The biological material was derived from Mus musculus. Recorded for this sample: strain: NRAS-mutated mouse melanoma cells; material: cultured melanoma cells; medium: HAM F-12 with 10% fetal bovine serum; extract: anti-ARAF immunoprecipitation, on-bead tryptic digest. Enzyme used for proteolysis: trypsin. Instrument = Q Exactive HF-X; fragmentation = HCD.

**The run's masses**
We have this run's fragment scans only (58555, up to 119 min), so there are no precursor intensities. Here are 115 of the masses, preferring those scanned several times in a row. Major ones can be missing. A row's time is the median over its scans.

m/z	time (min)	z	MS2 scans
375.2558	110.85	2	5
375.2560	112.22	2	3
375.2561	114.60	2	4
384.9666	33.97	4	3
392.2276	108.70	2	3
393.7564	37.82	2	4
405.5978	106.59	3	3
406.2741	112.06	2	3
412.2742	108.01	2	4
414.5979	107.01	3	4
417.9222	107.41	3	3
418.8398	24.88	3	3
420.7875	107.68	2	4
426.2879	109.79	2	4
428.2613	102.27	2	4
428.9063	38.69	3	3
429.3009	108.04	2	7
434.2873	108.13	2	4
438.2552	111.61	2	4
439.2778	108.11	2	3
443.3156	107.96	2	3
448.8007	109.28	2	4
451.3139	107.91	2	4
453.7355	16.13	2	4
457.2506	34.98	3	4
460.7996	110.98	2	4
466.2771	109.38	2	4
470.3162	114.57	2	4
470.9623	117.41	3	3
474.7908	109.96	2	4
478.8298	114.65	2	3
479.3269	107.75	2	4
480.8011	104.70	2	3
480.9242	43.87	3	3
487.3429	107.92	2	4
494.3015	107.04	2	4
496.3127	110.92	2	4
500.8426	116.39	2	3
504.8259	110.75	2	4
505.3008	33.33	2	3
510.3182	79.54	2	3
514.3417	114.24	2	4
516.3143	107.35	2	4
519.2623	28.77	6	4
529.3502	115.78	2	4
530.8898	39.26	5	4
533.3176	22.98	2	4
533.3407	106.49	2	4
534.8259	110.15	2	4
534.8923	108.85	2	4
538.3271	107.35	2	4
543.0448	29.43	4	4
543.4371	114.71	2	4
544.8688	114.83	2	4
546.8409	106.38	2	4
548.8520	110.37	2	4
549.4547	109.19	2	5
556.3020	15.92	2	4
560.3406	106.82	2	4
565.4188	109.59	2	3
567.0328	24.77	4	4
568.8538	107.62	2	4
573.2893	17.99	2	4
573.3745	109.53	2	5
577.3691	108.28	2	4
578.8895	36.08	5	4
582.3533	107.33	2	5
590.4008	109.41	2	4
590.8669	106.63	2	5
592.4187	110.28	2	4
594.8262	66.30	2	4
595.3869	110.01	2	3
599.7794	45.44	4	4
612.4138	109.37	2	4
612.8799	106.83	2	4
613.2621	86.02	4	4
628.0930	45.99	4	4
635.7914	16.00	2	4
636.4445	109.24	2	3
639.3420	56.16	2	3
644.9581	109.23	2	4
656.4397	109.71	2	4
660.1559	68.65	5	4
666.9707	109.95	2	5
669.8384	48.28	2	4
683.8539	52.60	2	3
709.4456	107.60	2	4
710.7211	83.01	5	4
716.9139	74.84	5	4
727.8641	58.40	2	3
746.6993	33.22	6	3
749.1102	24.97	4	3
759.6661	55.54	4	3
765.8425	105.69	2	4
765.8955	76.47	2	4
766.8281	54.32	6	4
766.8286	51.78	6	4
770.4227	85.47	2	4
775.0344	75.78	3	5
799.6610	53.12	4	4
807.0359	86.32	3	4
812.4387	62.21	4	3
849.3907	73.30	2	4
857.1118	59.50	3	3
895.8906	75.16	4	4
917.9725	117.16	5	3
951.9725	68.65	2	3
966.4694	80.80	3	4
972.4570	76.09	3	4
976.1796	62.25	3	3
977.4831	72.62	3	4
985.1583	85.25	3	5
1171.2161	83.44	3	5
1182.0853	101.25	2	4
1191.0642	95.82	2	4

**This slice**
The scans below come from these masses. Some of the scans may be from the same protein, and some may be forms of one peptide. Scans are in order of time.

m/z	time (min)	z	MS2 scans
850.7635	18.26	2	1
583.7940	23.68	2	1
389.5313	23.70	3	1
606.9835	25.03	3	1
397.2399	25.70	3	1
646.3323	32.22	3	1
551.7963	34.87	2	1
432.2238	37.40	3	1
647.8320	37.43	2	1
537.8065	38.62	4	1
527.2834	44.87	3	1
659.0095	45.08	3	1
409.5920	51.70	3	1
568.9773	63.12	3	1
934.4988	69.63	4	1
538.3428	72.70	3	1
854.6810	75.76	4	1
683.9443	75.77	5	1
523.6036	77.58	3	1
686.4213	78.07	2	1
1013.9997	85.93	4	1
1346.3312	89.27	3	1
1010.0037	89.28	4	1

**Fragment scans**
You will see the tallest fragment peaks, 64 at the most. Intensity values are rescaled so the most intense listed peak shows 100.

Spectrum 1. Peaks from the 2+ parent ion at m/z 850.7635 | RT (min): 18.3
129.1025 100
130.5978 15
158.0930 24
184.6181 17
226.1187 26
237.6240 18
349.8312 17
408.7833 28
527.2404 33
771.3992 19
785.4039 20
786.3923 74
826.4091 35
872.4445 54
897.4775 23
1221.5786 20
Putative IDs: unassigned

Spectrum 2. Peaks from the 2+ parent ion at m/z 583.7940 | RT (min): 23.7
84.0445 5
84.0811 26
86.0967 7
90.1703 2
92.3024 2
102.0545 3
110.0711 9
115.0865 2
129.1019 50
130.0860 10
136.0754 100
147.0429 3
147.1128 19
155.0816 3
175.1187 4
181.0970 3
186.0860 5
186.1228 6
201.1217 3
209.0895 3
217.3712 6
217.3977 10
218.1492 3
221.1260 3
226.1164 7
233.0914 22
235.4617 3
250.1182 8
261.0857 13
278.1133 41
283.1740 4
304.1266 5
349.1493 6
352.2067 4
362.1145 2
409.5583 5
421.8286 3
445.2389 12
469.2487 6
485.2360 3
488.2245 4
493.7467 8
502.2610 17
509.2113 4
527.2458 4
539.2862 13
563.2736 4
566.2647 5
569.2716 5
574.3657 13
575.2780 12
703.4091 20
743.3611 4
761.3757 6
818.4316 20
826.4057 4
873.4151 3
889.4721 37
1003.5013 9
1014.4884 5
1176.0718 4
Putative IDs:
1. YNADEARSLK (0.99)
Protein: Eukaryotic translation initiation factor 1A (Eif1a, Q60872) (or a close relative)
Peak annotations:
84.0445 5 imm. E-H2O
84.0811 26 imm. K-NH3
86.0967 7 imm. L/I
90.1703 2 ?
92.3024 2 ?
102.0545 3 imm. E
110.0711 9 ?
115.0865 2 ?
129.1019 50 y1-H2O
130.0860 10 y1-NH3
136.0754 100 imm. Y
147.0429 3 ?
147.1128 19 y1
155.0816 3 ?
175.1187 4 ?
181.0970 3 ?
186.0860 5 int NA
186.1228 6 ?
201.1217 3 int SL
209.0895 3 ?
217.3712 6 ?
217.3977 10 ?
218.1492 3 ?
221.1260 3 ?
226.1164 7 ?
233.0914 22 ?
235.4617 3 ?
250.1182 8 a2
261.0857 13 b2-NH3
278.1133 41 b2
283.1740 4 ?
304.1266 5 ?
349.1493 6 b3
352.2067 4 y6++
362.1145 2 ?
409.5583 5 ?
421.8286 3 ?
445.2389 12 y8++
469.2487 6 ?
485.2360 3 ?
488.2245 4 ?
493.7467 8 y9-NH3++
502.2610 17 y9++
509.2113 4 ?
527.2458 4 ?
539.2862 13 ?
563.2736 4 ?
566.2647 5 ?
569.2716 5 ?
574.3657 13 y5
575.2780 12 parent-NH3++
703.4091 20 y6
743.3611 4 ?
761.3757 6 ?
818.4316 20 y7
826.4057 4 ?
873.4151 3 ?
889.4721 37 y8
1003.5013 9 ?
1014.4884 5 ?
1176.0718 4 ?

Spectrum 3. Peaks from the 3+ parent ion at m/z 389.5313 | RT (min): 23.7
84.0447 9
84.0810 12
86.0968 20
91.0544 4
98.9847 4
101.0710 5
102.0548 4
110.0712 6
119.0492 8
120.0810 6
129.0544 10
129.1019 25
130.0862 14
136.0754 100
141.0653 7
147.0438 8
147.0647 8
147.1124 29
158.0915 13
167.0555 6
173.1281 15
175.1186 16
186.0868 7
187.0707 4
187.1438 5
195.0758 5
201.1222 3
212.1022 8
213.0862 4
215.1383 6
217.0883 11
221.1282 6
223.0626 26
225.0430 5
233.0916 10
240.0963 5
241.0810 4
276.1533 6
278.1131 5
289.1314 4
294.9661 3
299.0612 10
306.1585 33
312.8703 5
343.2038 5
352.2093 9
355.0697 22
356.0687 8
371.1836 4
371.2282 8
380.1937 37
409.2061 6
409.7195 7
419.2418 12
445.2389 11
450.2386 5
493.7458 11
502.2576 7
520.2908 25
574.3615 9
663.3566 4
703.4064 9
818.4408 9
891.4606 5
The same neutral mass as scan 2, at another charge and at about the same time. Recurring here: that scan's b2, y1, y5, y6, y6++, y7, y8++ and y9++.
Putative IDs:
1. YNADEARSLK (0.99)
Protein: Eukaryotic translation initiation factor 1A (Eif1a, Q60872) (or a close relative)
Peak annotations:
84.0447 9 imm. E-H2O
84.0810 12 imm. K-NH3
86.0968 20 imm. L/I
91.0544 4 ?
98.9847 4 ?
101.0710 5 ?
102.0548 4 imm. E
110.0712 6 ?
119.0492 8 ?
120.0810 6 ?
129.0544 10 ?
129.1019 25 y1-H2O
130.0862 14 y1-NH3
136.0754 100 imm. Y
141.0653 7 ?
147.0438 8 ?
147.0647 8 ?
147.1124 29 y1
158.0915 13 ?
167.0555 6 ?
173.1281 15 ?
175.1186 16 ?
186.0868 7 ?
187.0707 4 ?
187.1438 5 ?
195.0758 5 ?
201.1222 3 ?
212.1022 8 ?
213.0862 4 ?
215.1383 6 ?
217.0883 11 ?
221.1282 6 ?
223.0626 26 ?
225.0430 5 ?
233.0916 10 ?
240.0963 5 ?
241.0810 4 ?
276.1533 6 ?
278.1131 5 b2
289.1314 4 ?
294.9661 3 ?
299.0612 10 ?
306.1585 33 ?
312.8703 5 ?
343.2038 5 y6-H2O++
352.2093 9 y6++
355.0697 22 ?
356.0687 8 ?
371.1836 4 ?
371.2282 8 ?
380.1937 37 ?
409.2061 6 ?
409.7195 7 y7++
419.2418 12 ?
445.2389 11 y8++
450.2386 5 ?
493.7458 11 y9-NH3++
502.2576 7 y9++
520.2908 25 ?
574.3615 9 y5
663.3566 4 ?
703.4064 9 y6
818.4408 9 y7
891.4606 5 ?

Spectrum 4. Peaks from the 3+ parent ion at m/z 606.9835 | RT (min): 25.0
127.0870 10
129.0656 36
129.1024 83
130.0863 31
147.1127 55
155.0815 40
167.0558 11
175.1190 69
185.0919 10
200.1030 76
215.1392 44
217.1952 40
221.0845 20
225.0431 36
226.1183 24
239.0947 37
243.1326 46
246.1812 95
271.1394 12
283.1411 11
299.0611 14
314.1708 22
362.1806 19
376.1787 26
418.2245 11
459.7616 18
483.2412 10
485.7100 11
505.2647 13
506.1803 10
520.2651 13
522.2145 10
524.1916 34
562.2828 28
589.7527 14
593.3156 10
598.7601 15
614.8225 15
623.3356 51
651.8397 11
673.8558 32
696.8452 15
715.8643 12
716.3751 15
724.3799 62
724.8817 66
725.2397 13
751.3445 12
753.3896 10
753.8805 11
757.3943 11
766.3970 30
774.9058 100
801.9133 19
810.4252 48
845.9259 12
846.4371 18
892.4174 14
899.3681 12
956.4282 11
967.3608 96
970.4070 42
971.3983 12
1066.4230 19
Putative IDs:
1. GAAATTTPTEHRFFRR (0.99)
Protein: Serine/threonine-protein kinase WNK1 (Wnk1, P83741)
Peak annotations:
127.0870 10 ?
129.0656 36 b2
129.1024 83 ?
130.0863 31 ?
147.1127 55 ?
155.0815 40 ?
167.0558 11 ?
175.1190 69 y1
185.0919 10 ?
200.1030 76 b3
215.1392 44 ?
217.1952 40 ?
221.0845 20 ?
225.0431 36 ?
226.1183 24 ?
239.0947 37 ?
243.1326 46 ?
246.1812 95 ?
271.1394 12 b4
283.1411 11 ?
299.0611 14 ?
314.1708 22 ?
362.1806 19 ?
376.1787 26 ?
418.2245 11 ?
459.7616 18 y6++
483.2412 10 ?
485.7100 11 ?
505.2647 13 ?
506.1803 10 ?
520.2651 13 ?
522.2145 10 ?
524.1916 34 ?
562.2828 28 ?
589.7527 14 ?
593.3156 10 ?
598.7601 15 ?
614.8225 15 y9-NH3++
623.3356 51 y9++
651.8397 11 ?
673.8558 32 y10++
696.8452 15 ?
715.8643 12 y11-NH3++
716.3751 15 ?
724.3799 62 y11++
724.8817 66 y11++ M+1
725.2397 13 ?
751.3445 12 ?
753.3896 10 ?
753.8805 11 ?
757.3943 11 ?
766.3970 30 y12-NH3++
774.9058 100 y12++
801.9133 19 y13-NH3++
810.4252 48 y13++
845.9259 12 ?
846.4371 18 ?
892.4174 14 ?
899.3681 12 ?
956.4282 11 ?
967.3608 96 ?
970.4070 42 ?
971.3983 12 ?
1066.4230 19 ?

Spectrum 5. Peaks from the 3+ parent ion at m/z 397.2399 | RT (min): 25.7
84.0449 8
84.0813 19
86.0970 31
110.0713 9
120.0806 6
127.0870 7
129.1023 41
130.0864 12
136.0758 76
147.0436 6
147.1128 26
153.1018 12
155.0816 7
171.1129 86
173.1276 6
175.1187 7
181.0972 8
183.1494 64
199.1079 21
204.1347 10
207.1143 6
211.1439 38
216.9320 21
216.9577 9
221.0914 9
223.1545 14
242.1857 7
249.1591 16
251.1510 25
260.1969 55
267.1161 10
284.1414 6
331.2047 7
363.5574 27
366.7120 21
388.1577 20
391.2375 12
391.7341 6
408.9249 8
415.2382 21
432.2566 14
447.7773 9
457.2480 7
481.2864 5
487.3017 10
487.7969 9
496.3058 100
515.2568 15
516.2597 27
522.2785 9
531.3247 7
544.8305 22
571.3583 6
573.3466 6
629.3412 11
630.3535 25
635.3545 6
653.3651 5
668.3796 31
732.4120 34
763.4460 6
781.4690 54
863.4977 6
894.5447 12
Putative IDs:
1. TPPIIHRDLK (0.99)
Protein: Serine/threonine-protein kinase WNK1 (Wnk1, P83741) (or a close relative)
Peak annotations:
84.0449 8 ?
84.0813 19 imm. K-NH3
86.0970 31 imm. L/I
110.0713 9 imm. H
120.0806 6 ?
127.0870 7 ?
129.1023 41 y1-H2O
130.0864 12 y1-NH3
136.0758 76 ?
147.0436 6 ?
147.1128 26 y1
153.1018 12 ?
155.0816 7 ?
171.1129 86 a2
173.1276 6 ?
175.1187 7 ?
181.0972 8 b2-H2O
183.1494 64 int PI-CO
199.1079 21 b2
204.1347 10 ?
207.1143 6 ?
211.1439 38 int PI
216.9320 21 ?
216.9577 9 ?
221.0914 9 ?
223.1545 14 int IH-CO
242.1857 7 y2-H2O
249.1591 16 ?
251.1510 25 int IH
260.1969 55 y2
267.1161 10 ?
284.1414 6 ?
331.2047 7 y8+++
363.5574 27 y9+++
366.7120 21 ?
388.1577 20 ?
391.2375 12 y6++
391.7341 6 ?
408.9249 8 ?
415.2382 21 ?
432.2566 14 ?
447.7773 9 y7++
457.2480 7 b8-NH3++
481.2864 5 ?
487.3017 10 y8-H2O++
487.7969 9 y8-NH3++
496.3058 100 y8++
515.2568 15 ?
516.2597 27 ?
522.2785 9 int IHRD
531.3247 7 y4
544.8305 22 y9++
571.3583 6 ?
573.3466 6 ?
629.3412 11 ?
630.3535 25 ?
635.3545 6 ?
653.3651 5 ?
668.3796 31 y5
732.4120 34 int PIIHRD
763.4460 6 ?
781.4690 54 y6
863.4977 6 ?
894.5447 12 y7

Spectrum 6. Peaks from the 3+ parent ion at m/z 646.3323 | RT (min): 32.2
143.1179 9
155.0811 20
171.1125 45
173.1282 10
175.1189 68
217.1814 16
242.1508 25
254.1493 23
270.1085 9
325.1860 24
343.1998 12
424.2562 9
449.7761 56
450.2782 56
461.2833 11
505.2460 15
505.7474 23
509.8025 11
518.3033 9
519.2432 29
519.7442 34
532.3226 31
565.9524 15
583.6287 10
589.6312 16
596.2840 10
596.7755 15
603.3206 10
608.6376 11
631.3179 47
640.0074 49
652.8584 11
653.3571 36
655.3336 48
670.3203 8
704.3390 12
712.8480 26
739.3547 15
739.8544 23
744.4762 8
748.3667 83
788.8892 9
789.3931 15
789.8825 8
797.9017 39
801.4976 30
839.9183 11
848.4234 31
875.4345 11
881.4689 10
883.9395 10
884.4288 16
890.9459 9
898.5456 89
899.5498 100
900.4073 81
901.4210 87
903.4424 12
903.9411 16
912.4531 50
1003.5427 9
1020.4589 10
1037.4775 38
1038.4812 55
Putative IDs:
1. LGATVADSGVGRTEEYRR (0.90)
Protein: Serine/threonine-protein kinase WNK1 (Wnk1, P83741)
Peak annotations:
143.1179 9 a2
155.0811 20 ?
171.1125 45 b2
173.1282 10 ?
175.1189 68 y1
217.1814 16 ?
242.1508 25 b3
254.1493 23 ?
270.1085 9 ?
325.1860 24 b4-H2O
343.1998 12 b4
424.2562 9 b5-H2O
449.7761 56 ?
450.2782 56 ?
461.2833 11 ?
505.2460 15 ?
505.7474 23 ?
509.8025 11 ?
518.3033 9 ?
519.2432 29 ?
519.7442 34 ?
532.3226 31 ?
565.9524 15 y15+++
583.6287 10 ?
589.6312 16 y16+++
596.2840 10 ?
596.7755 15 ?
603.3206 10 ?
608.6376 11 y17+++
631.3179 47 ?
640.0074 49 ?
652.8584 11 ?
653.3571 36 ?
655.3336 48 y11++
670.3203 8 ?
704.3390 12 y12-NH3++
712.8480 26 y12++
739.3547 15 y13-H2O++
739.8544 23 y13-NH3++
744.4762 8 ?
748.3667 83 y13++
788.8892 9 y14-H2O++
789.3931 15 y14-NH3++
789.8825 8 ?
797.9017 39 y14++
801.4976 30 ?
839.9183 11 y15-NH3++
848.4234 31 y15++
875.4345 11 y16-NH3++
881.4689 10 ?
883.9395 10 y16++
884.4288 16 ?
890.9459 9 ?
898.5456 89 ?
899.5498 100 ?
900.4073 81 ?
901.4210 87 ?
903.4424 12 y17-H2O++
903.9411 16 y17-NH3++
912.4531 50 y17++
1003.5427 9 ?
1020.4589 10 ?
1037.4775 38 ?
1038.4812 55 ?
Probably mixed in: RTFPEPGDHPGVLATGKR [z=3] - y4 (461.2833) | y5 (532.3226) | b5 (631.3179) | y7 (744.4762) | y8 (801.4976) | y9 (898.5456) | b9 (1037.4775)

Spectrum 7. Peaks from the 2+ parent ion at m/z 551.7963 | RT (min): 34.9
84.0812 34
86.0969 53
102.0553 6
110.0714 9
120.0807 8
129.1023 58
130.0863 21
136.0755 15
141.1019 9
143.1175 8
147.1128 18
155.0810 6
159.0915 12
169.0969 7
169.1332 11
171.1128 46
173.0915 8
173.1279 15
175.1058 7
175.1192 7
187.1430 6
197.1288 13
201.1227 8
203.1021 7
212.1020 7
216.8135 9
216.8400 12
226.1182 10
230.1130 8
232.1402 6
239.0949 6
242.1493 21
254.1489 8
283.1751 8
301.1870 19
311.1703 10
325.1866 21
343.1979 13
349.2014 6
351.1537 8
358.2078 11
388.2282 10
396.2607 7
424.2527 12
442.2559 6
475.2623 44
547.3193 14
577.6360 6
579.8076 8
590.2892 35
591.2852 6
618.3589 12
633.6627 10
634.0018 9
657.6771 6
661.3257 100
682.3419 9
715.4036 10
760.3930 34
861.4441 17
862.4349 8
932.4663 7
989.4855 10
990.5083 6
Against scan 6, the neutral mass is about 834.40 Da lighter. Recurring here: scan 6's b2, b3, b4 and y1.
Putative IDs:
1. LGATVADSGVGR (0.99)
Protein: Serine/threonine-protein kinase WNK1 (Wnk1, P83741)
Peak annotations:
84.0812 34 ?
86.0969 53 imm. L/I
102.0553 6 ?
110.0714 9 ?
120.0807 8 ?
129.1023 58 ?
130.0863 21 ?
136.0755 15 ?
141.1019 9 ?
143.1175 8 a2
147.1128 18 ?
155.0810 6 int AT-H2O
159.0915 12 ?
169.0969 7 ?
169.1332 11 ?
171.1128 46 b2
173.0915 8 int AT
173.1279 15 int TV-CO
175.1058 7 ?
175.1192 7 y1
187.1430 6 ?
197.1288 13 ?
201.1227 8 int TV
203.1021 7 ?
212.1020 7 int GAT-H2O
216.8135 9 ?
216.8400 12 ?
226.1182 10 ?
230.1130 8 int GAT
232.1402 6 y2
239.0949 6 ?
242.1493 21 b3
254.1489 8 ?
283.1751 8 ?
301.1870 19 ?
311.1703 10 ?
325.1866 21 b4-H2O
343.1979 13 b4
349.2014 6 ?
351.1537 8 ?
358.2078 11 ?
388.2282 10 y4
396.2607 7 ?
424.2527 12 b5-H2O
442.2559 6 ?
475.2623 44 y5
547.3193 14 ?
577.6360 6 ?
579.8076 8 ?
590.2892 35 y6
591.2852 6 ?
618.3589 12 ?
633.6627 10 ?
634.0018 9 ?
657.6771 6 ?
661.3257 100 y7
682.3419 9 ?
715.4036 10 ?
760.3930 34 y8
861.4441 17 y9
862.4349 8 ?
932.4663 7 ?
989.4855 10 ?
990.5083 6 ?

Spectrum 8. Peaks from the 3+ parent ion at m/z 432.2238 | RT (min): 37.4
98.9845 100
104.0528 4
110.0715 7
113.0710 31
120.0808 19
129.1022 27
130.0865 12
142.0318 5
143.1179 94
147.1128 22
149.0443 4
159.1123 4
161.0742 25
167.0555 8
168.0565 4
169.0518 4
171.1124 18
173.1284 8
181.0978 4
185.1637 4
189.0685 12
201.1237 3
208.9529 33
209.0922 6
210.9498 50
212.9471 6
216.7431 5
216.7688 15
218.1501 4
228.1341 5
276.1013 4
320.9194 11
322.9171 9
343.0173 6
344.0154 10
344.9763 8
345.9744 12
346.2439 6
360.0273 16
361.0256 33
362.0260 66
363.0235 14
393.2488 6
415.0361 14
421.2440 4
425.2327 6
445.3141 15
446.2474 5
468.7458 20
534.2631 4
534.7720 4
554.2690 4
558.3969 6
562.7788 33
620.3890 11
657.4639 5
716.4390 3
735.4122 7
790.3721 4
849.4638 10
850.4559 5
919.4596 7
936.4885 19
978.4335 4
Putative IDs:
1. AVGMSNDGRFLK (0.99)
Protein: Serine/threonine-protein kinase WNK1 (Wnk1, P83741)
Peak annotations:
98.9845 100 ?
104.0528 4 imm. M
110.0715 7 ?
113.0710 31 ?
120.0808 19 imm. F
129.1022 27 y1-H2O
130.0865 12 y1-NH3
142.0318 5 ?
143.1179 94 a2
147.1128 22 y1
149.0443 4 ?
159.1123 4 ?
161.0742 25 ?
167.0555 8 ?
168.0565 4 ?
169.0518 4 ?
171.1124 18 b2
173.1284 8 ?
181.0978 4 ?
185.1637 4 ?
189.0685 12 ?
201.1237 3 ?
208.9529 33 ?
209.0922 6 ?
210.9498 50 ?
212.9471 6 ?
216.7431 5 ?
216.7688 15 ?
218.1501 4 ?
228.1341 5 b3
276.1013 4 int GMS
320.9194 11 ?
322.9171 9 ?
343.0173 6 ?
344.0154 10 ?
344.9763 8 ?
345.9744 12 ?
346.2439 6 ?
360.0273 16 ?
361.0256 33 ?
362.0260 66 ?
363.0235 14 ?
393.2488 6 ?
415.0361 14 ?
421.2440 4 ?
425.2327 6 y7++
445.3141 15 ?
446.2474 5 ?
468.7458 20 y8++
534.2631 4 y9++
534.7720 4 ?
554.2690 4 y10-NH3++
558.3969 6 ?
562.7788 33 y10++
620.3890 11 y5
657.4639 5 ?
716.4390 3 ?
735.4122 7 y6
790.3721 4 ?
849.4638 10 y7
850.4559 5 ?
919.4596 7 y8-NH3
936.4885 19 y8
978.4335 4 ?

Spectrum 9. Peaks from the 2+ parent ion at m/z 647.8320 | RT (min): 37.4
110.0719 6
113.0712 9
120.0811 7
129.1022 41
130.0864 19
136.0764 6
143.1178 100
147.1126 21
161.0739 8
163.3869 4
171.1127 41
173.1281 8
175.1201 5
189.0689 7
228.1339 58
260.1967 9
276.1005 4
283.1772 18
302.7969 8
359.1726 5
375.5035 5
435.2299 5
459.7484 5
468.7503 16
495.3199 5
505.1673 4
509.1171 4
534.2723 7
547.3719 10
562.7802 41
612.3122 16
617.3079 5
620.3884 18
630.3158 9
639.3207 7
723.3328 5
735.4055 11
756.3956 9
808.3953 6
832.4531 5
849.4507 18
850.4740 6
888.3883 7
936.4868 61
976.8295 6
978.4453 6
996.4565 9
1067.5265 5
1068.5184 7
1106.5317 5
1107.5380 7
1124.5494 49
The same neutral mass as scan 8, at another charge and at about the same time. Recurring here: scan 8's y1, y5, y6, y7, y8, y8++, y9++ and y10++.
Putative IDs:
1. AVGMSNDGRFLK (0.99)
Protein: Serine/threonine-protein kinase WNK1 (Wnk1, P83741)
Peak annotations:
110.0719 6 ?
113.0712 9 ?
120.0811 7 imm. F
129.1022 41 y1-H2O
130.0864 19 y1-NH3
136.0764 6 ?
143.1178 100 a2
147.1126 21 y1
161.0739 8 int GM-CO
163.3869 4 ?
171.1127 41 b2
173.1281 8 ?
175.1201 5 ?
189.0689 7 int GM
228.1339 58 b3
260.1967 9 y2
276.1005 4 int GMS
283.1772 18 ?
302.7969 8 ?
359.1726 5 b4
375.5035 5 ?
435.2299 5 ?
459.7484 5 y8-H2O++
468.7503 16 y8++
495.3199 5 ?
505.1673 4 ?
509.1171 4 ?
534.2723 7 y9++
547.3719 10 ?
562.7802 41 y10++
612.3122 16 y11++
617.3079 5 ?
620.3884 18 y5
630.3158 9 ?
639.3207 7 parent-NH3++
723.3328 5 ?
735.4055 11 y6
756.3956 9 ?
808.3953 6 ?
832.4531 5 ?
849.4507 18 y7
850.4740 6 ?
888.3883 7 b9
936.4868 61 y8
976.8295 6 ?
978.4453 6 ?
996.4565 9 ?
1067.5265 5 y9
1068.5184 7 ?
1106.5317 5 y10-H2O
1107.5380 7 y10-NH3
1124.5494 49 y10

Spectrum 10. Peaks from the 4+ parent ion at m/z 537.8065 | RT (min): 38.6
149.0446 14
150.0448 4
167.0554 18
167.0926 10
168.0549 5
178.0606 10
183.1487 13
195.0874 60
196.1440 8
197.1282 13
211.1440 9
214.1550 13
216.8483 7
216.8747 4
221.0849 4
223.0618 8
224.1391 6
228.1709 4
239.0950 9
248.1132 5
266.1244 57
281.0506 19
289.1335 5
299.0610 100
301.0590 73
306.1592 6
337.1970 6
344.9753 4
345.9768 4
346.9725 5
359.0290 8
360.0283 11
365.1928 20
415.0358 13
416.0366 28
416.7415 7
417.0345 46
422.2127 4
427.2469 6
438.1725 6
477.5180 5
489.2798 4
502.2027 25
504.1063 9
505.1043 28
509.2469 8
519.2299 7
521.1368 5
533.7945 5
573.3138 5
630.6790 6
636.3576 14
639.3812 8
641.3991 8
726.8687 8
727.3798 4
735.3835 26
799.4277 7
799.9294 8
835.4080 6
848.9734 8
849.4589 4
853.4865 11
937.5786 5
Putative IDs:
1. QLPLVKPYLRSVQNHNNK (0.60)
2. something unlisted (0.40)
Protein: Clathrin heavy chain 1 (Cltc, Q68FD5), if the peptide is right
Peak annotations:
149.0446 14 ?
150.0448 4 ?
167.0554 18 ?
167.0926 10 ?
168.0549 5 ?
178.0606 10 ?
183.1487 13 ?
195.0874 60 ?
196.1440 8 ?
197.1282 13 ?
211.1440 9 ?
214.1550 13 a2
216.8483 7 ?
216.8747 4 ?
221.0849 4 ?
223.0618 8 ?
224.1391 6 b2-H2O
228.1709 4 ?
239.0950 9 ?
248.1132 5 ?
266.1244 57 ?
281.0506 19 ?
289.1335 5 ?
299.0610 100 ?
301.0590 73 ?
306.1592 6 ?
337.1970 6 ?
344.9753 4 ?
345.9768 4 ?
346.9725 5 ?
359.0290 8 ?
360.0283 11 ?
365.1928 20 ?
415.0358 13 ?
416.0366 28 ?
416.7415 7 ?
417.0345 46 ?
422.2127 4 ?
427.2469 6 ?
438.1725 6 ?
477.5180 5 y16++++
489.2798 4 ?
502.2027 25 ?
504.1063 9 ?
505.1043 28 ?
509.2469 8 ?
519.2299 7 ?
521.1368 5 ?
533.7945 5 ?
573.3138 5 ?
630.6790 6 ?
636.3576 14 y16+++
639.3812 8 b11-H2O++
641.3991 8 ?
726.8687 8 y12-NH3++
727.3798 4 ?
735.3835 26 y12++
799.4277 7 y13++
799.9294 8 y13++ M+1
835.4080 6 ?
848.9734 8 y14++
849.4589 4 ?
853.4865 11 ?
937.5786 5 ?

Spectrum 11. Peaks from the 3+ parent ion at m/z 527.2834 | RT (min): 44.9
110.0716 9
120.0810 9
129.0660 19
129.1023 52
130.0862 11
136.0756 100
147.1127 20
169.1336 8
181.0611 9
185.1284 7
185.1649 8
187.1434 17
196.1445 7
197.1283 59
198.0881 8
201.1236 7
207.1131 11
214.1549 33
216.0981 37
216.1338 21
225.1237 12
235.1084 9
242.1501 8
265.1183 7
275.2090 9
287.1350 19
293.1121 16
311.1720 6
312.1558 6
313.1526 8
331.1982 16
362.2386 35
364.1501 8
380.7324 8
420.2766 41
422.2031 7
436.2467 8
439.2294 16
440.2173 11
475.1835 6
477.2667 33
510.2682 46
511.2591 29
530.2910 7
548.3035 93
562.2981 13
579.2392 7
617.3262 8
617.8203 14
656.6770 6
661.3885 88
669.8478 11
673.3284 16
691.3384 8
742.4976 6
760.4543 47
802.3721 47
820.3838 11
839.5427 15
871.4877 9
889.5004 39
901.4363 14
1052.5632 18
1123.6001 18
Putative IDs:
1. QISQAYEVLADSKK (0.99)
Protein: DnaJ homolog subfamily A member 1 (Dnaja1, P63037)
Peak annotations:
110.0716 9 ?
120.0810 9 ?
129.0660 19 ?
129.1023 52 y1-H2O
130.0862 11 y1-NH3
136.0756 100 imm. Y
147.1127 20 y1
169.1336 8 ?
181.0611 9 ?
185.1284 7 int LA
185.1649 8 ?
187.1434 17 ?
196.1445 7 ?
197.1283 59 ?
198.0881 8 int SQ-H2O
201.1236 7 int IS
207.1131 11 int AY-CO
214.1549 33 a2
216.0981 37 int SQ
216.1338 21 int SK
225.1237 12 b2-NH3
235.1084 9 int AY
242.1501 8 b2
265.1183 7 int YE-CO
275.2090 9 y2
287.1350 19 int SQA
293.1121 16 int YE
311.1720 6 b3-H2O
312.1558 6 b3-NH3
313.1526 8 ?
331.1982 16 y6++
362.2386 35 y3
364.1501 8 int AYE
380.7324 8 y7++
420.2766 41 ?
422.2031 7 ?
436.2467 8 y8-H2O++
439.2294 16 b4-H2O
440.2173 11 b4-NH3
475.1835 6 ?
477.2667 33 y4
510.2682 46 b5-H2O
511.2591 29 ?
530.2910 7 y5-H2O
548.3035 93 y5
562.2981 13 y10++
579.2392 7 ?
617.3262 8 y11-H2O++
617.8203 14 y11-NH3++
656.6770 6 ?
661.3885 88 y6
669.8478 11 y12++
673.3284 16 b6-H2O
691.3384 8 b6
742.4976 6 ?
760.4543 47 y7
802.3721 47 b7-H2O
820.3838 11 b7
839.5427 15 ?
871.4877 9 y8-H2O
889.5004 39 y8
901.4363 14 b8-H2O
1052.5632 18 y9
1123.6001 18 y10

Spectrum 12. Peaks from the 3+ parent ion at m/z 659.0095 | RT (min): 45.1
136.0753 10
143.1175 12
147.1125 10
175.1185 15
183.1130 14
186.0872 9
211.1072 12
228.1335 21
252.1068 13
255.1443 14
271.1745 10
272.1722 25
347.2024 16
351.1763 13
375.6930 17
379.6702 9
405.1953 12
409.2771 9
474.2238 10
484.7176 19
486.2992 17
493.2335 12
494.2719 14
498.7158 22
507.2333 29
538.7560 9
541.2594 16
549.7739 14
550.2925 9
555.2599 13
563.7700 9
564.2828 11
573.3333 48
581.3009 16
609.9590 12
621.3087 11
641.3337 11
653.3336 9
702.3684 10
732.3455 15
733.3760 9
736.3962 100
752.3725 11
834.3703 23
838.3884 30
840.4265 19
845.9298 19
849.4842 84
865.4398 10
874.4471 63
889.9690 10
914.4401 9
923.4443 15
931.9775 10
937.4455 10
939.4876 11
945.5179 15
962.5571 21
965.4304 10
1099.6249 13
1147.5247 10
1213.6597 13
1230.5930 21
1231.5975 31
Putative IDs:
1. LNGPQDHNHLLYSTIPR (0.99)
Protein: Catenin delta-1 (Ctnnd1, P30999)
Peak annotations:
136.0753 10 imm. Y
143.1175 12 ?
147.1125 10 ?
175.1185 15 y1
183.1130 14 ?
186.0872 9 ?
211.1072 12 b2-NH3
228.1335 21 b2
252.1068 13 ?
255.1443 14 y2-NH3
271.1745 10 ?
272.1722 25 y2
347.2024 16 ?
351.1763 13 ?
375.6930 17 ?
379.6702 9 ?
405.1953 12 ?
409.2771 9 ?
474.2238 10 ?
484.7176 19 ?
486.2992 17 y4
493.2335 12 b5-NH3
494.2719 14 ?
498.7158 22 b9-NH3++
507.2333 29 b9++
538.7560 9 ?
541.2594 16 ?
549.7739 14 ?
550.2925 9 ?
555.2599 13 b10-NH3++
563.7700 9 b10++
564.2828 11 ?
573.3333 48 y5
581.3009 16 ?
609.9590 12 ?
621.3087 11 y16+++
641.3337 11 ?
653.3336 9 parent-NH3+++
702.3684 10 ?
732.3455 15 ?
733.3760 9 y12++
736.3962 100 y6
752.3725 11 ?
834.3703 23 ?
838.3884 30 ?
840.4265 19 ?
845.9298 19 y14++
849.4842 84 y7
865.4398 10 y15-H2O++
874.4471 63 y15++
889.9690 10 ?
914.4401 9 ?
923.4443 15 ?
931.9775 10 ?
937.4455 10 ?
939.4876 11 ?
945.5179 15 ?
962.5571 21 y8
965.4304 10 ?
1099.6249 13 y9
1147.5247 10 ?
1213.6597 13 y10
1230.5930 21 ?
1231.5975 31 ?
Probably mixed in: NHVPEQELEAVAQQKEE [z=3] - b2 (252.1068) | b3 (351.1763) | y3 (405.1953) | y6 (732.3455) | b7 (834.3703)

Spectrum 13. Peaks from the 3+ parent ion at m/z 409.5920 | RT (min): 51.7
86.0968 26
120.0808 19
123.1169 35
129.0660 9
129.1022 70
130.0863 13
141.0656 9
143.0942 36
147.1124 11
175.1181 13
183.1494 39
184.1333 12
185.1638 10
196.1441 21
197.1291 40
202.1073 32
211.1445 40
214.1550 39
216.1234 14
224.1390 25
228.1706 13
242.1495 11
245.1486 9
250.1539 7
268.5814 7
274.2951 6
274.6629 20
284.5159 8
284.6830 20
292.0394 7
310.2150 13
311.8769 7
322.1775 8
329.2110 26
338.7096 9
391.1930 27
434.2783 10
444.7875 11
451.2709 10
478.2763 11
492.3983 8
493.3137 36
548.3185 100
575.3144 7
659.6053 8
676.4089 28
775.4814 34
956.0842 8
Putative IDs:
1. QLPLVKPYLR (0.99)
Protein: Clathrin heavy chain 1 (Cltc, Q68FD5)
Peak annotations:
86.0968 26 imm. L/I
120.0808 19 ?
123.1169 35 ?
129.0660 9 ?
129.1022 70 ?
130.0863 13 ?
141.0656 9 ?
143.0942 36 ?
147.1124 11 ?
175.1181 13 y1
183.1494 39 ?
184.1333 12 ?
185.1638 10 ?
196.1441 21 ?
197.1291 40 ?
202.1073 32 ?
211.1445 40 ?
214.1550 39 a2
216.1234 14 ?
224.1390 25 b2-H2O
228.1706 13 ?
242.1495 11 b2
245.1486 9 ?
250.1539 7 ?
268.5814 7 ?
274.2951 6 ?
274.6629 20 y4++
284.5159 8 ?
284.6830 20 ?
292.0394 7 ?
310.2150 13 ?
311.8769 7 ?
322.1775 8 b3-NH3
329.2110 26 y8+++
338.7096 9 y5++
391.1930 27 ?
434.2783 10 b4-H2O
444.7875 11 y7++
451.2709 10 y3
478.2763 11 ?
492.3983 8 ?
493.3137 36 y8++
548.3185 100 y4
575.3144 7 ?
659.6053 8 ?
676.4089 28 y5
775.4814 34 y6
956.0842 8 ?

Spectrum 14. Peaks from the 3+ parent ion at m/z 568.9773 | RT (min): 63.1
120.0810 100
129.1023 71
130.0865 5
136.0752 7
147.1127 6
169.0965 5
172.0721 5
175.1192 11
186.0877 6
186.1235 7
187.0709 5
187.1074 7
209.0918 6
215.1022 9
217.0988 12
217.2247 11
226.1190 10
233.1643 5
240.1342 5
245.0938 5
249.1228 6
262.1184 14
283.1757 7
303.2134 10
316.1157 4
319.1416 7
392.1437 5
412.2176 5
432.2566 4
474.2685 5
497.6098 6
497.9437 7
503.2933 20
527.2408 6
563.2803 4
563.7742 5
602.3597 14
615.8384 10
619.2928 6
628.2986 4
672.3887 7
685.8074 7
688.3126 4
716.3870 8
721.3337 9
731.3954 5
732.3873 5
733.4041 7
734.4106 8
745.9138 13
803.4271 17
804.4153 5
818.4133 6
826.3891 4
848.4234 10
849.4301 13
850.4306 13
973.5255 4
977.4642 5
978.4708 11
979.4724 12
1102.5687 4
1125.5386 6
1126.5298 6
Putative IDs:
1. VDFLKEIEKEAQQK (0.98)
Protein: Leucine--tRNA ligase, cytoplasmic (Lars1, Q8BMJ2)
Peak annotations:
120.0810 100 imm. F
129.1023 71 y1-H2O
130.0865 5 y1-NH3
136.0752 7 ?
147.1127 6 y1
169.0965 5 ?
172.0721 5 ?
175.1192 11 ?
186.0877 6 ?
186.1235 7 ?
187.0709 5 ?
187.1074 7 a2
209.0918 6 ?
215.1022 9 b2
217.0988 12 ?
217.2247 11 ?
226.1190 10 ?
233.1643 5 ?
240.1342 5 ?
245.0938 5 ?
249.1228 6 ?
262.1184 14 ?
283.1757 7 ?
303.2134 10 ?
316.1157 4 ?
319.1416 7 ?
392.1437 5 ?
412.2176 5 ?
432.2566 4 ?
474.2685 5 y4
497.6098 6 y12+++
497.9437 7 y12+++ M+1
503.2933 20 ?
527.2408 6 ?
563.2803 4 ?
563.7742 5 ?
602.3597 14 ?
615.8384 10 y10++
619.2928 6 ?
628.2986 4 ?
672.3887 7 y11++
685.8074 7 ?
688.3126 4 ?
716.3870 8 ?
721.3337 9 ?
731.3954 5 y6
732.3873 5 b6
733.4041 7 ?
734.4106 8 ?
745.9138 13 y12++
803.4271 17 y13++
804.4153 5 ?
818.4133 6 ?
826.3891 4 ?
848.4234 10 ?
849.4301 13 ?
850.4306 13 ?
973.5255 4 y8
977.4642 5 ?
978.4708 11 ?
979.4724 12 ?
1102.5687 4 y9
1125.5386 6 ?
1126.5298 6 ?
Probably mixed in: FNADEFEDMVAEKR [z=3] - y1 (175.1192) | b2 (262.1184) | y2 (303.2134) | y3 (432.2566) | y4 (503.2933) | y5 (602.3597) | y6 (733.4041) | y7 (848.4234)

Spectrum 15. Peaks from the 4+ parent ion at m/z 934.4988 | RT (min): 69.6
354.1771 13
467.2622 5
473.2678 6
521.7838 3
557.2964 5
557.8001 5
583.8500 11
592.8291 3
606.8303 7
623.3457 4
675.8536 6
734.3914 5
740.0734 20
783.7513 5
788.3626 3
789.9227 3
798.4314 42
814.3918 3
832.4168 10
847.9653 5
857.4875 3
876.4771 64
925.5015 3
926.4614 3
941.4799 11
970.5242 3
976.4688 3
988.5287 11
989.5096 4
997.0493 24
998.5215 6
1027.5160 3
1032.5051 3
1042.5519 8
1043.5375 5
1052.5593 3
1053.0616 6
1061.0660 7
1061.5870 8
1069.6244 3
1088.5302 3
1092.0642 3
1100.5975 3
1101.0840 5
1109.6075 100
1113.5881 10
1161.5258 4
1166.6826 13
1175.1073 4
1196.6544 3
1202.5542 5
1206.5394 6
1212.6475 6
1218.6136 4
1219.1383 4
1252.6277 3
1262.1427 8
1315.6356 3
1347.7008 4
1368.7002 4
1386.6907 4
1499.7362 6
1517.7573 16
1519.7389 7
Putative IDs:
1. LEGEFKQPIAVSSMPQQIGVPTSSLTQVVHSAGRR (0.90)
Protein: Serine/threonine-protein kinase WNK1 (Wnk1, P83741)
Peak annotations:
354.1771 13 int PQQ
467.2622 5 int PQQI
473.2678 6 ?
521.7838 3 b9++
557.2964 5 b10++
557.8001 5 b10++ M+1
583.8500 11 ?
592.8291 3 ?
606.8303 7 b11++
623.3457 4 int PQQIGV
675.8536 6 ?
734.3914 5 ?
740.0734 20 y21+++
783.7513 5 y22+++
788.3626 3 ?
789.9227 3 y15-NH3++
798.4314 42 y15++
814.3918 3 ?
832.4168 10 b7
847.9653 5 y16++
857.4875 3 ?
876.4771 64 y17++
925.5015 3 ?
926.4614 3 ?
941.4799 11 ?
970.5242 3 ?
976.4688 3 ?
988.5287 11 y19-NH3++
989.5096 4 ?
997.0493 24 y19++
998.5215 6 ?
1027.5160 3 ?
1032.5051 3 ?
1042.5519 8 b9
1043.5375 5 ?
1052.5593 3 y20-NH3++
1053.0616 6 y20-NH3++ M+1
1061.0660 7 y20++
1061.5870 8 ?
1069.6244 3 ?
1088.5302 3 ?
1092.0642 3 ?
1100.5975 3 y21-H2O++
1101.0840 5 y21-NH3++
1109.6075 100 y21++
1113.5881 10 b10
1161.5258 4 ?
1166.6826 13 ?
1175.1073 4 y22++
1196.6544 3 ?
1202.5542 5 ?
1206.5394 6 ?
1212.6475 6 b11
1218.6136 4 ?
1219.1383 4 ?
1252.6277 3 ?
1262.1427 8 y24++
1315.6356 3 ?
1347.7008 4 ?
1368.7002 4 b13-H2O
1386.6907 4 ?
1499.7362 6 b14-H2O
1517.7573 16 b14
1519.7389 7 ?

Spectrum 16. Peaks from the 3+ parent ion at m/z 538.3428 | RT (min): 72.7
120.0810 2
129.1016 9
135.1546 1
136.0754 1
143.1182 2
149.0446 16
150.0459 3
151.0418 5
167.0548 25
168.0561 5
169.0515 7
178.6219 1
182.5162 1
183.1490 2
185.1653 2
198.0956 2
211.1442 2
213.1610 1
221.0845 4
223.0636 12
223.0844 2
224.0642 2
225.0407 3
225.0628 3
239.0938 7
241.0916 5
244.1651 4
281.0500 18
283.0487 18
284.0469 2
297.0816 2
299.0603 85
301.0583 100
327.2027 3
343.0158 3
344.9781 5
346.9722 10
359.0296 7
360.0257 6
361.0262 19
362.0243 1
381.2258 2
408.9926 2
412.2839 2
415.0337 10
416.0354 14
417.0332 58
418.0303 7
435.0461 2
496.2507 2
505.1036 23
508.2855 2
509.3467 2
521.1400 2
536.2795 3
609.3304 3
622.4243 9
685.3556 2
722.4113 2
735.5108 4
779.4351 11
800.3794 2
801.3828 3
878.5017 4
Putative IDs:
1. LKGIPILVGLLDHPK (0.90)
Protein: Catenin delta-1 (Ctnnd1, P30999)
Peak annotations:
120.0810 2 ?
129.1016 9 y1-H2O
135.1546 1 ?
136.0754 1 ?
143.1182 2 ?
149.0446 16 ?
150.0459 3 ?
151.0418 5 ?
167.0548 25 ?
168.0561 5 ?
169.0515 7 ?
178.6219 1 ?
182.5162 1 ?
183.1490 2 ?
185.1653 2 ?
198.0956 2 ?
211.1442 2 ?
213.1610 1 ?
221.0845 4 ?
223.0636 12 ?
223.0844 2 ?
224.0642 2 ?
225.0407 3 ?
225.0628 3 ?
239.0938 7 ?
241.0916 5 ?
244.1651 4 y2
281.0500 18 ?
283.0487 18 ?
284.0469 2 ?
297.0816 2 ?
299.0603 85 ?
301.0583 100 ?
327.2027 3 ?
343.0158 3 ?
344.9781 5 ?
346.9722 10 ?
359.0296 7 ?
360.0257 6 ?
361.0262 19 ?
362.0243 1 ?
381.2258 2 y3
408.9926 2 ?
412.2839 2 b4
415.0337 10 ?
416.0354 14 ?
417.0332 58 ?
418.0303 7 ?
435.0461 2 ?
496.2507 2 y4
505.1036 23 ?
508.2855 2 ?
509.3467 2 b5
521.1400 2 ?
536.2795 3 ?
609.3304 3 y5
622.4243 9 b6
685.3556 2 ?
722.4113 2 y6
735.5108 4 b7
779.4351 11 y7
800.3794 2 ?
801.3828 3 ?
878.5017 4 y8

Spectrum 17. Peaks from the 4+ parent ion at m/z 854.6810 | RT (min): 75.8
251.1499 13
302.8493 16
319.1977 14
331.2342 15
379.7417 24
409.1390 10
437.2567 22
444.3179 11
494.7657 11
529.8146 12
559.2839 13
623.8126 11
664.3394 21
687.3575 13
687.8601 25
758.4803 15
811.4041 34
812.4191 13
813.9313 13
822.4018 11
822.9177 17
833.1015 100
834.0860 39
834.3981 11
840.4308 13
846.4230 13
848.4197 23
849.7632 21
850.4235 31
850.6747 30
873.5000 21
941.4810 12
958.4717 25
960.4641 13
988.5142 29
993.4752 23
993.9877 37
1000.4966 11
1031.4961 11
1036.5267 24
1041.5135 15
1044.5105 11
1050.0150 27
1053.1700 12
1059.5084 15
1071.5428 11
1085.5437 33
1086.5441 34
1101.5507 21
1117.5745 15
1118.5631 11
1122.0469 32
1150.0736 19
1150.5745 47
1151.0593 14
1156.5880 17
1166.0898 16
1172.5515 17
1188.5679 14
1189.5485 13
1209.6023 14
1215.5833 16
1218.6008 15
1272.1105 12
Putative IDs:
1. DLLNHAFFQEETGVRVELAEEDDGEKIAIK (0.99)
Protein: Serine/threonine-protein kinase WNK1 (Wnk1, P83741)
Peak annotations:
251.1499 13 ?
302.8493 16 ?
319.1977 14 ?
331.2342 15 y3
379.7417 24 y7++
409.1390 10 ?
437.2567 22 y8++
444.3179 11 y4
494.7657 11 y9++
529.8146 12 ?
559.2839 13 y10++
623.8126 11 y11++
664.3394 21 b6
687.3575 13 ?
687.8601 25 ?
758.4803 15 y7
811.4041 34 b7
812.4191 13 ?
813.9313 13 ?
822.4018 11 ?
822.9177 17 ?
833.1015 100 ?
834.0860 39 ?
834.3981 11 ?
840.4308 13 ?
846.4230 13 ?
848.4197 23 b22+++
849.7632 21 ?
850.4235 31 parent-NH3++++
850.6747 30 parent-NH3++++ M+1
873.5000 21 y8
941.4810 12 ?
958.4717 25 b8
960.4641 13 ?
988.5142 29 y9
993.4752 23 b17++
993.9877 37 ?
1000.4966 11 ?
1031.4961 11 ?
1036.5267 24 y19++
1041.5135 15 b18-NH3++
1044.5105 11 ?
1050.0150 27 b18++
1053.1700 12 ?
1059.5084 15 ?
1071.5428 11 ?
1085.5437 33 b19++
1086.5441 34 b9
1101.5507 21 ?
1117.5745 15 y10
1118.5631 11 ?
1122.0469 32 ?
1150.0736 19 b20++
1150.5745 47 b20++ M+1
1151.0593 14 ?
1156.5880 17 y21-H2O++
1166.0898 16 ?
1172.5515 17 ?
1188.5679 14 ?
1189.5485 13 ?
1209.6023 14 ?
1215.5833 16 b10
1218.6008 15 ?
1272.1105 12 b22++

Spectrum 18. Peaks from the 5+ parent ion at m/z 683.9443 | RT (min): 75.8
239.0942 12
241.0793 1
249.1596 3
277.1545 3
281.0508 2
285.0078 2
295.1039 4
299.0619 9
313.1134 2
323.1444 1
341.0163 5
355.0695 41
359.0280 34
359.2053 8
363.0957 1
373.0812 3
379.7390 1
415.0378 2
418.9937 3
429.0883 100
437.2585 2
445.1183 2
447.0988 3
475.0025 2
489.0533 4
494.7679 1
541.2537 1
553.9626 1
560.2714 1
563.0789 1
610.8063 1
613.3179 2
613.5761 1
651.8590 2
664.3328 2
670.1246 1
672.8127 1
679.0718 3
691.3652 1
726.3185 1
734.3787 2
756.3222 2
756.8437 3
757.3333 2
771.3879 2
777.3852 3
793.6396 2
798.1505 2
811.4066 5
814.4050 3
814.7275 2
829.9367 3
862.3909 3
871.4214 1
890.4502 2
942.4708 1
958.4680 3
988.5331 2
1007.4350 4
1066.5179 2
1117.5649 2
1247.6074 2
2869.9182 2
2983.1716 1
The same neutral mass as scan 17, at another charge and at about the same time. Recurring here: scan 17's b6, b7, b8, y7++, y8++, y9, y9++ and y10.
Putative IDs:
1. DLLNHAFFQEETGVRVELAEEDDGEKIAIK (0.90)
Protein: Serine/threonine-protein kinase WNK1 (Wnk1, P83741)
Peak annotations:
239.0942 12 ?
241.0793 1 ?
249.1596 3 ?
277.1545 3 ?
281.0508 2 ?
285.0078 2 ?
295.1039 4 ?
299.0619 9 ?
313.1134 2 ?
323.1444 1 ?
341.0163 5 ?
355.0695 41 ?
359.0280 34 ?
359.2053 8 ?
363.0957 1 ?
373.0812 3 ?
379.7390 1 y7++
415.0378 2 ?
418.9937 3 ?
429.0883 100 ?
437.2585 2 y8++
445.1183 2 ?
447.0988 3 ?
475.0025 2 ?
489.0533 4 ?
494.7679 1 y9++
541.2537 1 ?
553.9626 1 ?
560.2714 1 ?
563.0789 1 ?
610.8063 1 ?
613.3179 2 ?
613.5761 1 ?
651.8590 2 ?
664.3328 2 b6
670.1246 1 ?
672.8127 1 b11++
679.0718 3 ?
691.3652 1 y19+++
726.3185 1 ?
734.3787 2 y20+++
756.3222 2 ?
756.8437 3 ?
757.3333 2 ?
771.3879 2 y14-H2O++
777.3852 3 y21+++
793.6396 2 ?
798.1505 2 ?
811.4066 5 b7
814.4050 3 ?
814.7275 2 ?
829.9367 3 y15++
862.3909 3 ?
871.4214 1 ?
890.4502 2 ?
942.4708 1 ?
958.4680 3 b8
988.5331 2 y9
1007.4350 4 ?
1066.5179 2 ?
1117.5649 2 y10
1247.6074 2 ?
2869.9182 2 ?
2983.1716 1 ?

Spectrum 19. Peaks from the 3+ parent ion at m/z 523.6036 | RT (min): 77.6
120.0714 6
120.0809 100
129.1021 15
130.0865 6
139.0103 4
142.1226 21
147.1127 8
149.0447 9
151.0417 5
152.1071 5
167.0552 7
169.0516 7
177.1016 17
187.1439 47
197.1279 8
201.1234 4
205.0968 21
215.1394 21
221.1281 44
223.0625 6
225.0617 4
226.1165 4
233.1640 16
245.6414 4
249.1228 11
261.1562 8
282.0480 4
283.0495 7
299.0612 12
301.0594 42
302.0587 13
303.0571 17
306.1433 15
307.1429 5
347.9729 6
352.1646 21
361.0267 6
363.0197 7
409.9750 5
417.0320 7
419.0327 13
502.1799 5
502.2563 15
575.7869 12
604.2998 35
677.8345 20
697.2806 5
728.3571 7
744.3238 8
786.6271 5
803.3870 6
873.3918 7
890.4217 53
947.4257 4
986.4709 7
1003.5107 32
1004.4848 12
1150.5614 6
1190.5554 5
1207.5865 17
Putative IDs: no reliable match

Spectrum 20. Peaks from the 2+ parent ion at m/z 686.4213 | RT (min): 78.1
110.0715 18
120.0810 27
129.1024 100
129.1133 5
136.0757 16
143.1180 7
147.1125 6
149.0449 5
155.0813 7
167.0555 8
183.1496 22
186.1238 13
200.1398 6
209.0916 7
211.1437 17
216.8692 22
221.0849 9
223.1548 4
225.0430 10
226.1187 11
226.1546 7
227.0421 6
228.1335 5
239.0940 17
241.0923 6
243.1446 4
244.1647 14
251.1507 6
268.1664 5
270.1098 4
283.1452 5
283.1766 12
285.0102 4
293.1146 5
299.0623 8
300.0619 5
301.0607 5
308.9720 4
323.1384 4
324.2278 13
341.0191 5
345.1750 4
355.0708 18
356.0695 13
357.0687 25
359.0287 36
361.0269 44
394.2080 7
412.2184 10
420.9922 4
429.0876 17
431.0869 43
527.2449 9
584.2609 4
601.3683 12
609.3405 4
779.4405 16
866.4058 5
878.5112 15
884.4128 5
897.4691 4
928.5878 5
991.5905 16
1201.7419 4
Against scan 16, this peptide measures about 241.18 Da lighter. Recurring here: that scan's y2, y5, y7 and y8. Moved by the same mass: that scan's b5 to 268.1664 (b3 here).
Putative IDs:
1. GIPILVGLLDHPK (0.90)
Protein: Catenin delta-1 (Ctnnd1, P30999)
Peak annotations:
110.0715 18 imm. H
120.0810 27 ?
129.1024 100 y1-H2O
129.1133 5 ?
136.0757 16 ?
143.1180 7 a2
147.1125 6 y1
149.0449 5 ?
155.0813 7 ?
167.0555 8 ?
183.1496 22 ?
186.1238 13 ?
200.1398 6 ?
209.0916 7 ?
211.1437 17 ?
216.8692 22 ?
221.0849 9 ?
223.1548 4 ?
225.0430 10 ?
226.1187 11 ?
226.1546 7 y2-H2O
227.0421 6 ?
228.1335 5 ?
239.0940 17 ?
241.0923 6 ?
243.1446 4 ?
244.1647 14 y2
251.1507 6 ?
268.1664 5 b3
270.1098 4 ?
283.1452 5 ?
283.1766 12 ?
285.0102 4 ?
293.1146 5 ?
299.0623 8 ?
300.0619 5 ?
301.0607 5 ?
308.9720 4 ?
323.1384 4 ?
324.2278 13 ?
341.0191 5 ?
345.1750 4 ?
355.0708 18 ?
356.0695 13 ?
357.0687 25 ?
359.0287 36 ?
361.0269 44 ?
394.2080 7 ?
412.2184 10 ?
420.9922 4 ?
429.0876 17 ?
431.0869 43 ?
527.2449 9 ?
584.2609 4 ?
601.3683 12 y11++
609.3405 4 y5
779.4405 16 y7
866.4058 5 ?
878.5112 15 y8
884.4128 5 ?
897.4691 4 ?
928.5878 5 ?
991.5905 16 y9
1201.7419 4 y11

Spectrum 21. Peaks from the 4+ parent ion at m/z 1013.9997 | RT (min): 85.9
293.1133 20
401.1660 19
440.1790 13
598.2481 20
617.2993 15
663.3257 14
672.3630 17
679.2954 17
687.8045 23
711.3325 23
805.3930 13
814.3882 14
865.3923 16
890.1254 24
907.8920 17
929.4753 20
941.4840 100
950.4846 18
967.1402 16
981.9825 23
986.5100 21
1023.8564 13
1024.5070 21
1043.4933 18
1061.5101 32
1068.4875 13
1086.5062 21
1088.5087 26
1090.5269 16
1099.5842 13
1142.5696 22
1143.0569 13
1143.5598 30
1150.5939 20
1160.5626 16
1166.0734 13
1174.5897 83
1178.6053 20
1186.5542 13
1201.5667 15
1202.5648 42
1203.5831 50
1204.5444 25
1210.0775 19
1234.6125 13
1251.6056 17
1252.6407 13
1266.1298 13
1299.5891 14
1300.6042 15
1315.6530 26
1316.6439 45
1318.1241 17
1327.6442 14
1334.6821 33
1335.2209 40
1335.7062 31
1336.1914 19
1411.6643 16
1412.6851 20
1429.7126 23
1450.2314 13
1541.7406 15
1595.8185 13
Putative IDs:
1. VFTSDISDPVVASTSQAPGM(ox)NLSHSASSLSLQQAFSELK (0.90)
Protein: Serine/threonine-protein kinase WNK1 (Wnk1, P83741)
Peak annotations:
293.1133 20 ?
401.1660 19 ?
440.1790 13 ?
598.2481 20 ?
617.2993 15 ?
663.3257 14 b6
672.3630 17 ?
679.2954 17 ?
687.8045 23 ?
711.3325 23 ?
805.3930 13 y7-NH3
814.3882 14 ?
865.3923 16 b8
890.1254 24 ?
907.8920 17 ?
929.4753 20 ?
941.4840 100 ?
950.4846 18 y8
967.1402 16 ?
981.9825 23 ?
986.5100 21 ?
1023.8564 13 ?
1024.5070 21 ?
1043.4933 18 b10-H2O
1061.5101 32 b10
1068.4875 13 ?
1086.5062 21 ?
1088.5087 26 y20-H2O++
1090.5269 16 ?
1099.5842 13 ?
1142.5696 22 b11-H2O
1143.0569 13 ?
1143.5598 30 ?
1150.5939 20 y10
1160.5626 16 b11
1166.0734 13 y22-NH3++
1174.5897 83 y22++
1178.6053 20 ?
1186.5542 13 ?
1201.5667 15 y23-NH3++
1202.5648 42 ?
1203.5831 50 ?
1204.5444 25 ?
1210.0775 19 y23++
1234.6125 13 ?
1251.6056 17 ?
1252.6407 13 ?
1266.1298 13 ?
1299.5891 14 b26-H2O++
1300.6042 15 b13-H2O
1315.6530 26 ?
1316.6439 45 ?
1318.1241 17 ?
1327.6442 14 ?
1334.6821 33 ?
1335.2209 40 ?
1335.7062 31 ?
1336.1914 19 ?
1411.6643 16 y27++
1412.6851 20 ?
1429.7126 23 ?
1450.2314 13 ?
1541.7406 15 ?
1595.8185 13 y15

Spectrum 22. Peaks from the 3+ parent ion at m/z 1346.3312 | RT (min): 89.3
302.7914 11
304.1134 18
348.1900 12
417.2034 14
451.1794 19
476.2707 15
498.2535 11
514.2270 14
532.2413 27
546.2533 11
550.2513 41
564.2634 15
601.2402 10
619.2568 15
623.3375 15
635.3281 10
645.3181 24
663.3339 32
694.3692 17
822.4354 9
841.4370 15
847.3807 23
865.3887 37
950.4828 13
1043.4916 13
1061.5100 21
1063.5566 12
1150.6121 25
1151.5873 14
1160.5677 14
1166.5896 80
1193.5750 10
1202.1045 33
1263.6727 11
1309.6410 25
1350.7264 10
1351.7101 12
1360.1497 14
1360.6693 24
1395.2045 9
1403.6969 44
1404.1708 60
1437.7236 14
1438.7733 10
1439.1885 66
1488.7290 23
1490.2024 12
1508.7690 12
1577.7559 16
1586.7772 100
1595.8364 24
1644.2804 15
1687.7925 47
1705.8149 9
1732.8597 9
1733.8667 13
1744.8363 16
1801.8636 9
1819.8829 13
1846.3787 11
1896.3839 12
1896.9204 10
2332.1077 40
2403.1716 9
Relative to scan 21, the neutral mass is about 16.00 Da lighter. Recurring here: scan 21's b6, b8, b10, b11, y8, y10 and y15. Moved by the same mass, divided by the ion's charge: scan 21's y22++ to 1166.5896, y23++ to 1202.1045.
Putative IDs:
1. VFTSDISDPVVASTSQAPGMNLSHSASSLSLQQAFSELK (0.99)
Protein: Serine/threonine-protein kinase WNK1 (Wnk1, P83741)
Peak annotations:
302.7914 11 ?
304.1134 18 int TSD
348.1900 12 b3
417.2034 14 b4-H2O
451.1794 19 int FTSD
476.2707 15 y4
498.2535 11 ?
514.2270 14 ?
532.2413 27 b5-H2O
546.2533 11 ?
550.2513 41 b5
564.2634 15 ?
601.2402 10 ?
619.2568 15 ?
623.3375 15 y5
635.3281 10 ?
645.3181 24 b6-H2O
663.3339 32 b6
694.3692 17 y6
822.4354 9 y7
841.4370 15 ?
847.3807 23 b8-H2O
865.3887 37 b8
950.4828 13 y8
1043.4916 13 b10-H2O
1061.5100 21 b10
1063.5566 12 y9
1150.6121 25 y10
1151.5873 14 ?
1160.5677 14 b11
1166.5896 80 y22++
1193.5750 10 y23-NH3++
1202.1045 33 y23++
1263.6727 11 y11
1309.6410 25 y25++
1350.7264 10 y12
1351.7101 12 ?
1360.1497 14 y26++
1360.6693 24 ?
1395.2045 9 ?
1403.6969 44 y27++
1404.1708 60 ?
1437.7236 14 y13
1438.7733 10 ?
1439.1885 66 y28++
1488.7290 23 y29++
1490.2024 12 ?
1508.7690 12 y14
1577.7559 16 y31-H2O++
1586.7772 100 y31++
1595.8364 24 y15
1644.2804 15 y32++
1687.7925 47 b17-H2O
1705.8149 9 b17
1732.8597 9 y16
1733.8667 13 y16 M+1
1744.8363 16 ?
1801.8636 9 y35++
1819.8829 13 y17
1846.3787 11 ?
1896.3839 12 ?
1896.9204 10 ?
2332.1077 40 y22
2403.1716 9 y23

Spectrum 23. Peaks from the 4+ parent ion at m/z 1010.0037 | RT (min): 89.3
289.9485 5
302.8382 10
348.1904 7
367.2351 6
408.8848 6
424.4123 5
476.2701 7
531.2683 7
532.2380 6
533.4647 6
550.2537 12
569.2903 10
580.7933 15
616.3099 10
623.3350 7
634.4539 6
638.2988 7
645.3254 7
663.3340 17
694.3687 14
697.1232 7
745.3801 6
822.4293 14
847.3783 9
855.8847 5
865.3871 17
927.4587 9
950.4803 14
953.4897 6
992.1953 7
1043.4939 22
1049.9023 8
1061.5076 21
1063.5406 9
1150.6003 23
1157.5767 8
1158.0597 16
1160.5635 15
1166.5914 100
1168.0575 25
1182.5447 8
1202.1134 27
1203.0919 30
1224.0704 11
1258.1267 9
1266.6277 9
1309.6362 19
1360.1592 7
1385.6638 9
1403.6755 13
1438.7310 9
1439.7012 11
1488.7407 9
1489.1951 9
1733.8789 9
The same neutral mass as scan 22, at another charge and at about the same time. Shared peaks include that scan's y8, y10, y22++, y23++, y25++, y26++, y27++ and y29++.
Putative IDs:
1. VFTSDISDPVVASTSQAPGMNLSHSASSLSLQQAFSELK (0.90)
Protein: Serine/threonine-protein kinase WNK1 (Wnk1, P83741)
Peak annotations:
289.9485 5 ?
302.8382 10 ?
348.1904 7 b3
367.2351 6 ?
408.8848 6 ?
424.4123 5 ?
476.2701 7 y4
531.2683 7 ?
532.2380 6 b5-H2O
533.4647 6 ?
550.2537 12 b5
569.2903 10 ?
580.7933 15 ?
616.3099 10 ?
623.3350 7 y5
634.4539 6 ?
638.2988 7 ?
645.3254 7 b6-H2O
663.3340 17 b6
694.3687 14 y6
697.1232 7 ?
745.3801 6 ?
822.4293 14 y7
847.3783 9 b8-H2O
855.8847 5 ?
865.3871 17 b8
927.4587 9 ?
950.4803 14 y8
953.4897 6 ?
992.1953 7 ?
1043.4939 22 b10-H2O
1049.9023 8 ?
1061.5076 21 b10
1063.5406 9 ?
1150.6003 23 y10
1157.5767 8 y22-H2O++
1158.0597 16 y22-NH3++
1160.5635 15 b11
1166.5914 100 y22++
1168.0575 25 ?
1182.5447 8 ?
1202.1134 27 y23++
1203.0919 30 ?
1224.0704 11 ?
1258.1267 9 ?
1266.6277 9 ?
1309.6362 19 y25++
1360.1592 7 y26++
1385.6638 9 ?
1403.6755 13 y27++
1438.7310 9 ?
1439.7012 11 ?
1488.7407 9 y29++
1489.1951 9 ?
1733.8789 9 ?

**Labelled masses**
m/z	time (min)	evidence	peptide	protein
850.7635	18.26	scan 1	unassigned	-
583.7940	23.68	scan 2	YNADEARSLK	Eif1a (or a close relative)
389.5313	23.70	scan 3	YNADEARSLK	Eif1a (or a close relative)
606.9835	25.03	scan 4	GAAATTTPTEHRFFRR	Wnk1
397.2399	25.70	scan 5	TPPIIHRDLK	Wnk1 (or a close relative)
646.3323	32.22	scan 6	LGATVADSGVGRTEEYRR	Wnk1
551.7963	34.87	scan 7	LGATVADSGVGR	Wnk1
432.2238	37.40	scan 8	AVGMSNDGRFLK	Wnk1
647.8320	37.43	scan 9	AVGMSNDGRFLK	Wnk1
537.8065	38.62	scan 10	QLPLVKPYLRSVQNHNNK (uncertain)	Cltc, if the peptide is right
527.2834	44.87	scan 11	QISQAYEVLADSKK	Dnaja1
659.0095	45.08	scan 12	LNGPQDHNHLLYSTIPR	Ctnnd1
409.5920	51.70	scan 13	QLPLVKPYLR	Cltc
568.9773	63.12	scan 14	VDFLKEIEKEAQQK	Lars1
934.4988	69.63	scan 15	LEGEFKQPIAVSSMPQQIGVPTSSLTQVVHSAGRR	Wnk1
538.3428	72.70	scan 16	LKGIPILVGLLDHPK	Ctnnd1
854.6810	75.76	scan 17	DLLNHAFFQEETGVRVELAEEDDGEKIAIK	Wnk1
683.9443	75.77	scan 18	DLLNHAFFQEETGVRVELAEEDDGEKIAIK	Wnk1
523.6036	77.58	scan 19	unassigned	-
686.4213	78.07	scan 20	GIPILVGLLDHPK	Ctnnd1
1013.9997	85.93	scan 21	VFTSDISDPVVASTSQAPGM(ox)NLSHSASSLSLQQAFSELK	Wnk1
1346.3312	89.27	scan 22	VFTSDISDPVVASTSQAPGMNLSHSASSLSLQQAFSELK	Wnk1
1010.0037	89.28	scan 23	VFTSDISDPVVASTSQAPGMNLSHSASSLSLQQAFSELK	Wnk1

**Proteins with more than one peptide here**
- Scans 4, 5, 6, 7, 8, 9, 15, 17, 18, 21, 22 and 23: 8 peptides of Serine/threonine-protein kinase WNK1 (Wnk1, P83741). These scans cover residues 37-54, 65-80, 211-222, 342-351, 472-501, 1218-1252 and 1268-1306 of its 2377 residues. 1 of the peptides could also come from a close relative.
- Scans 12, 16 and 20: 3 peptides of Catenin delta-1 (Ctnnd1, P30999). These scans cover residues 85-101 and 407-421 of its 938 residues.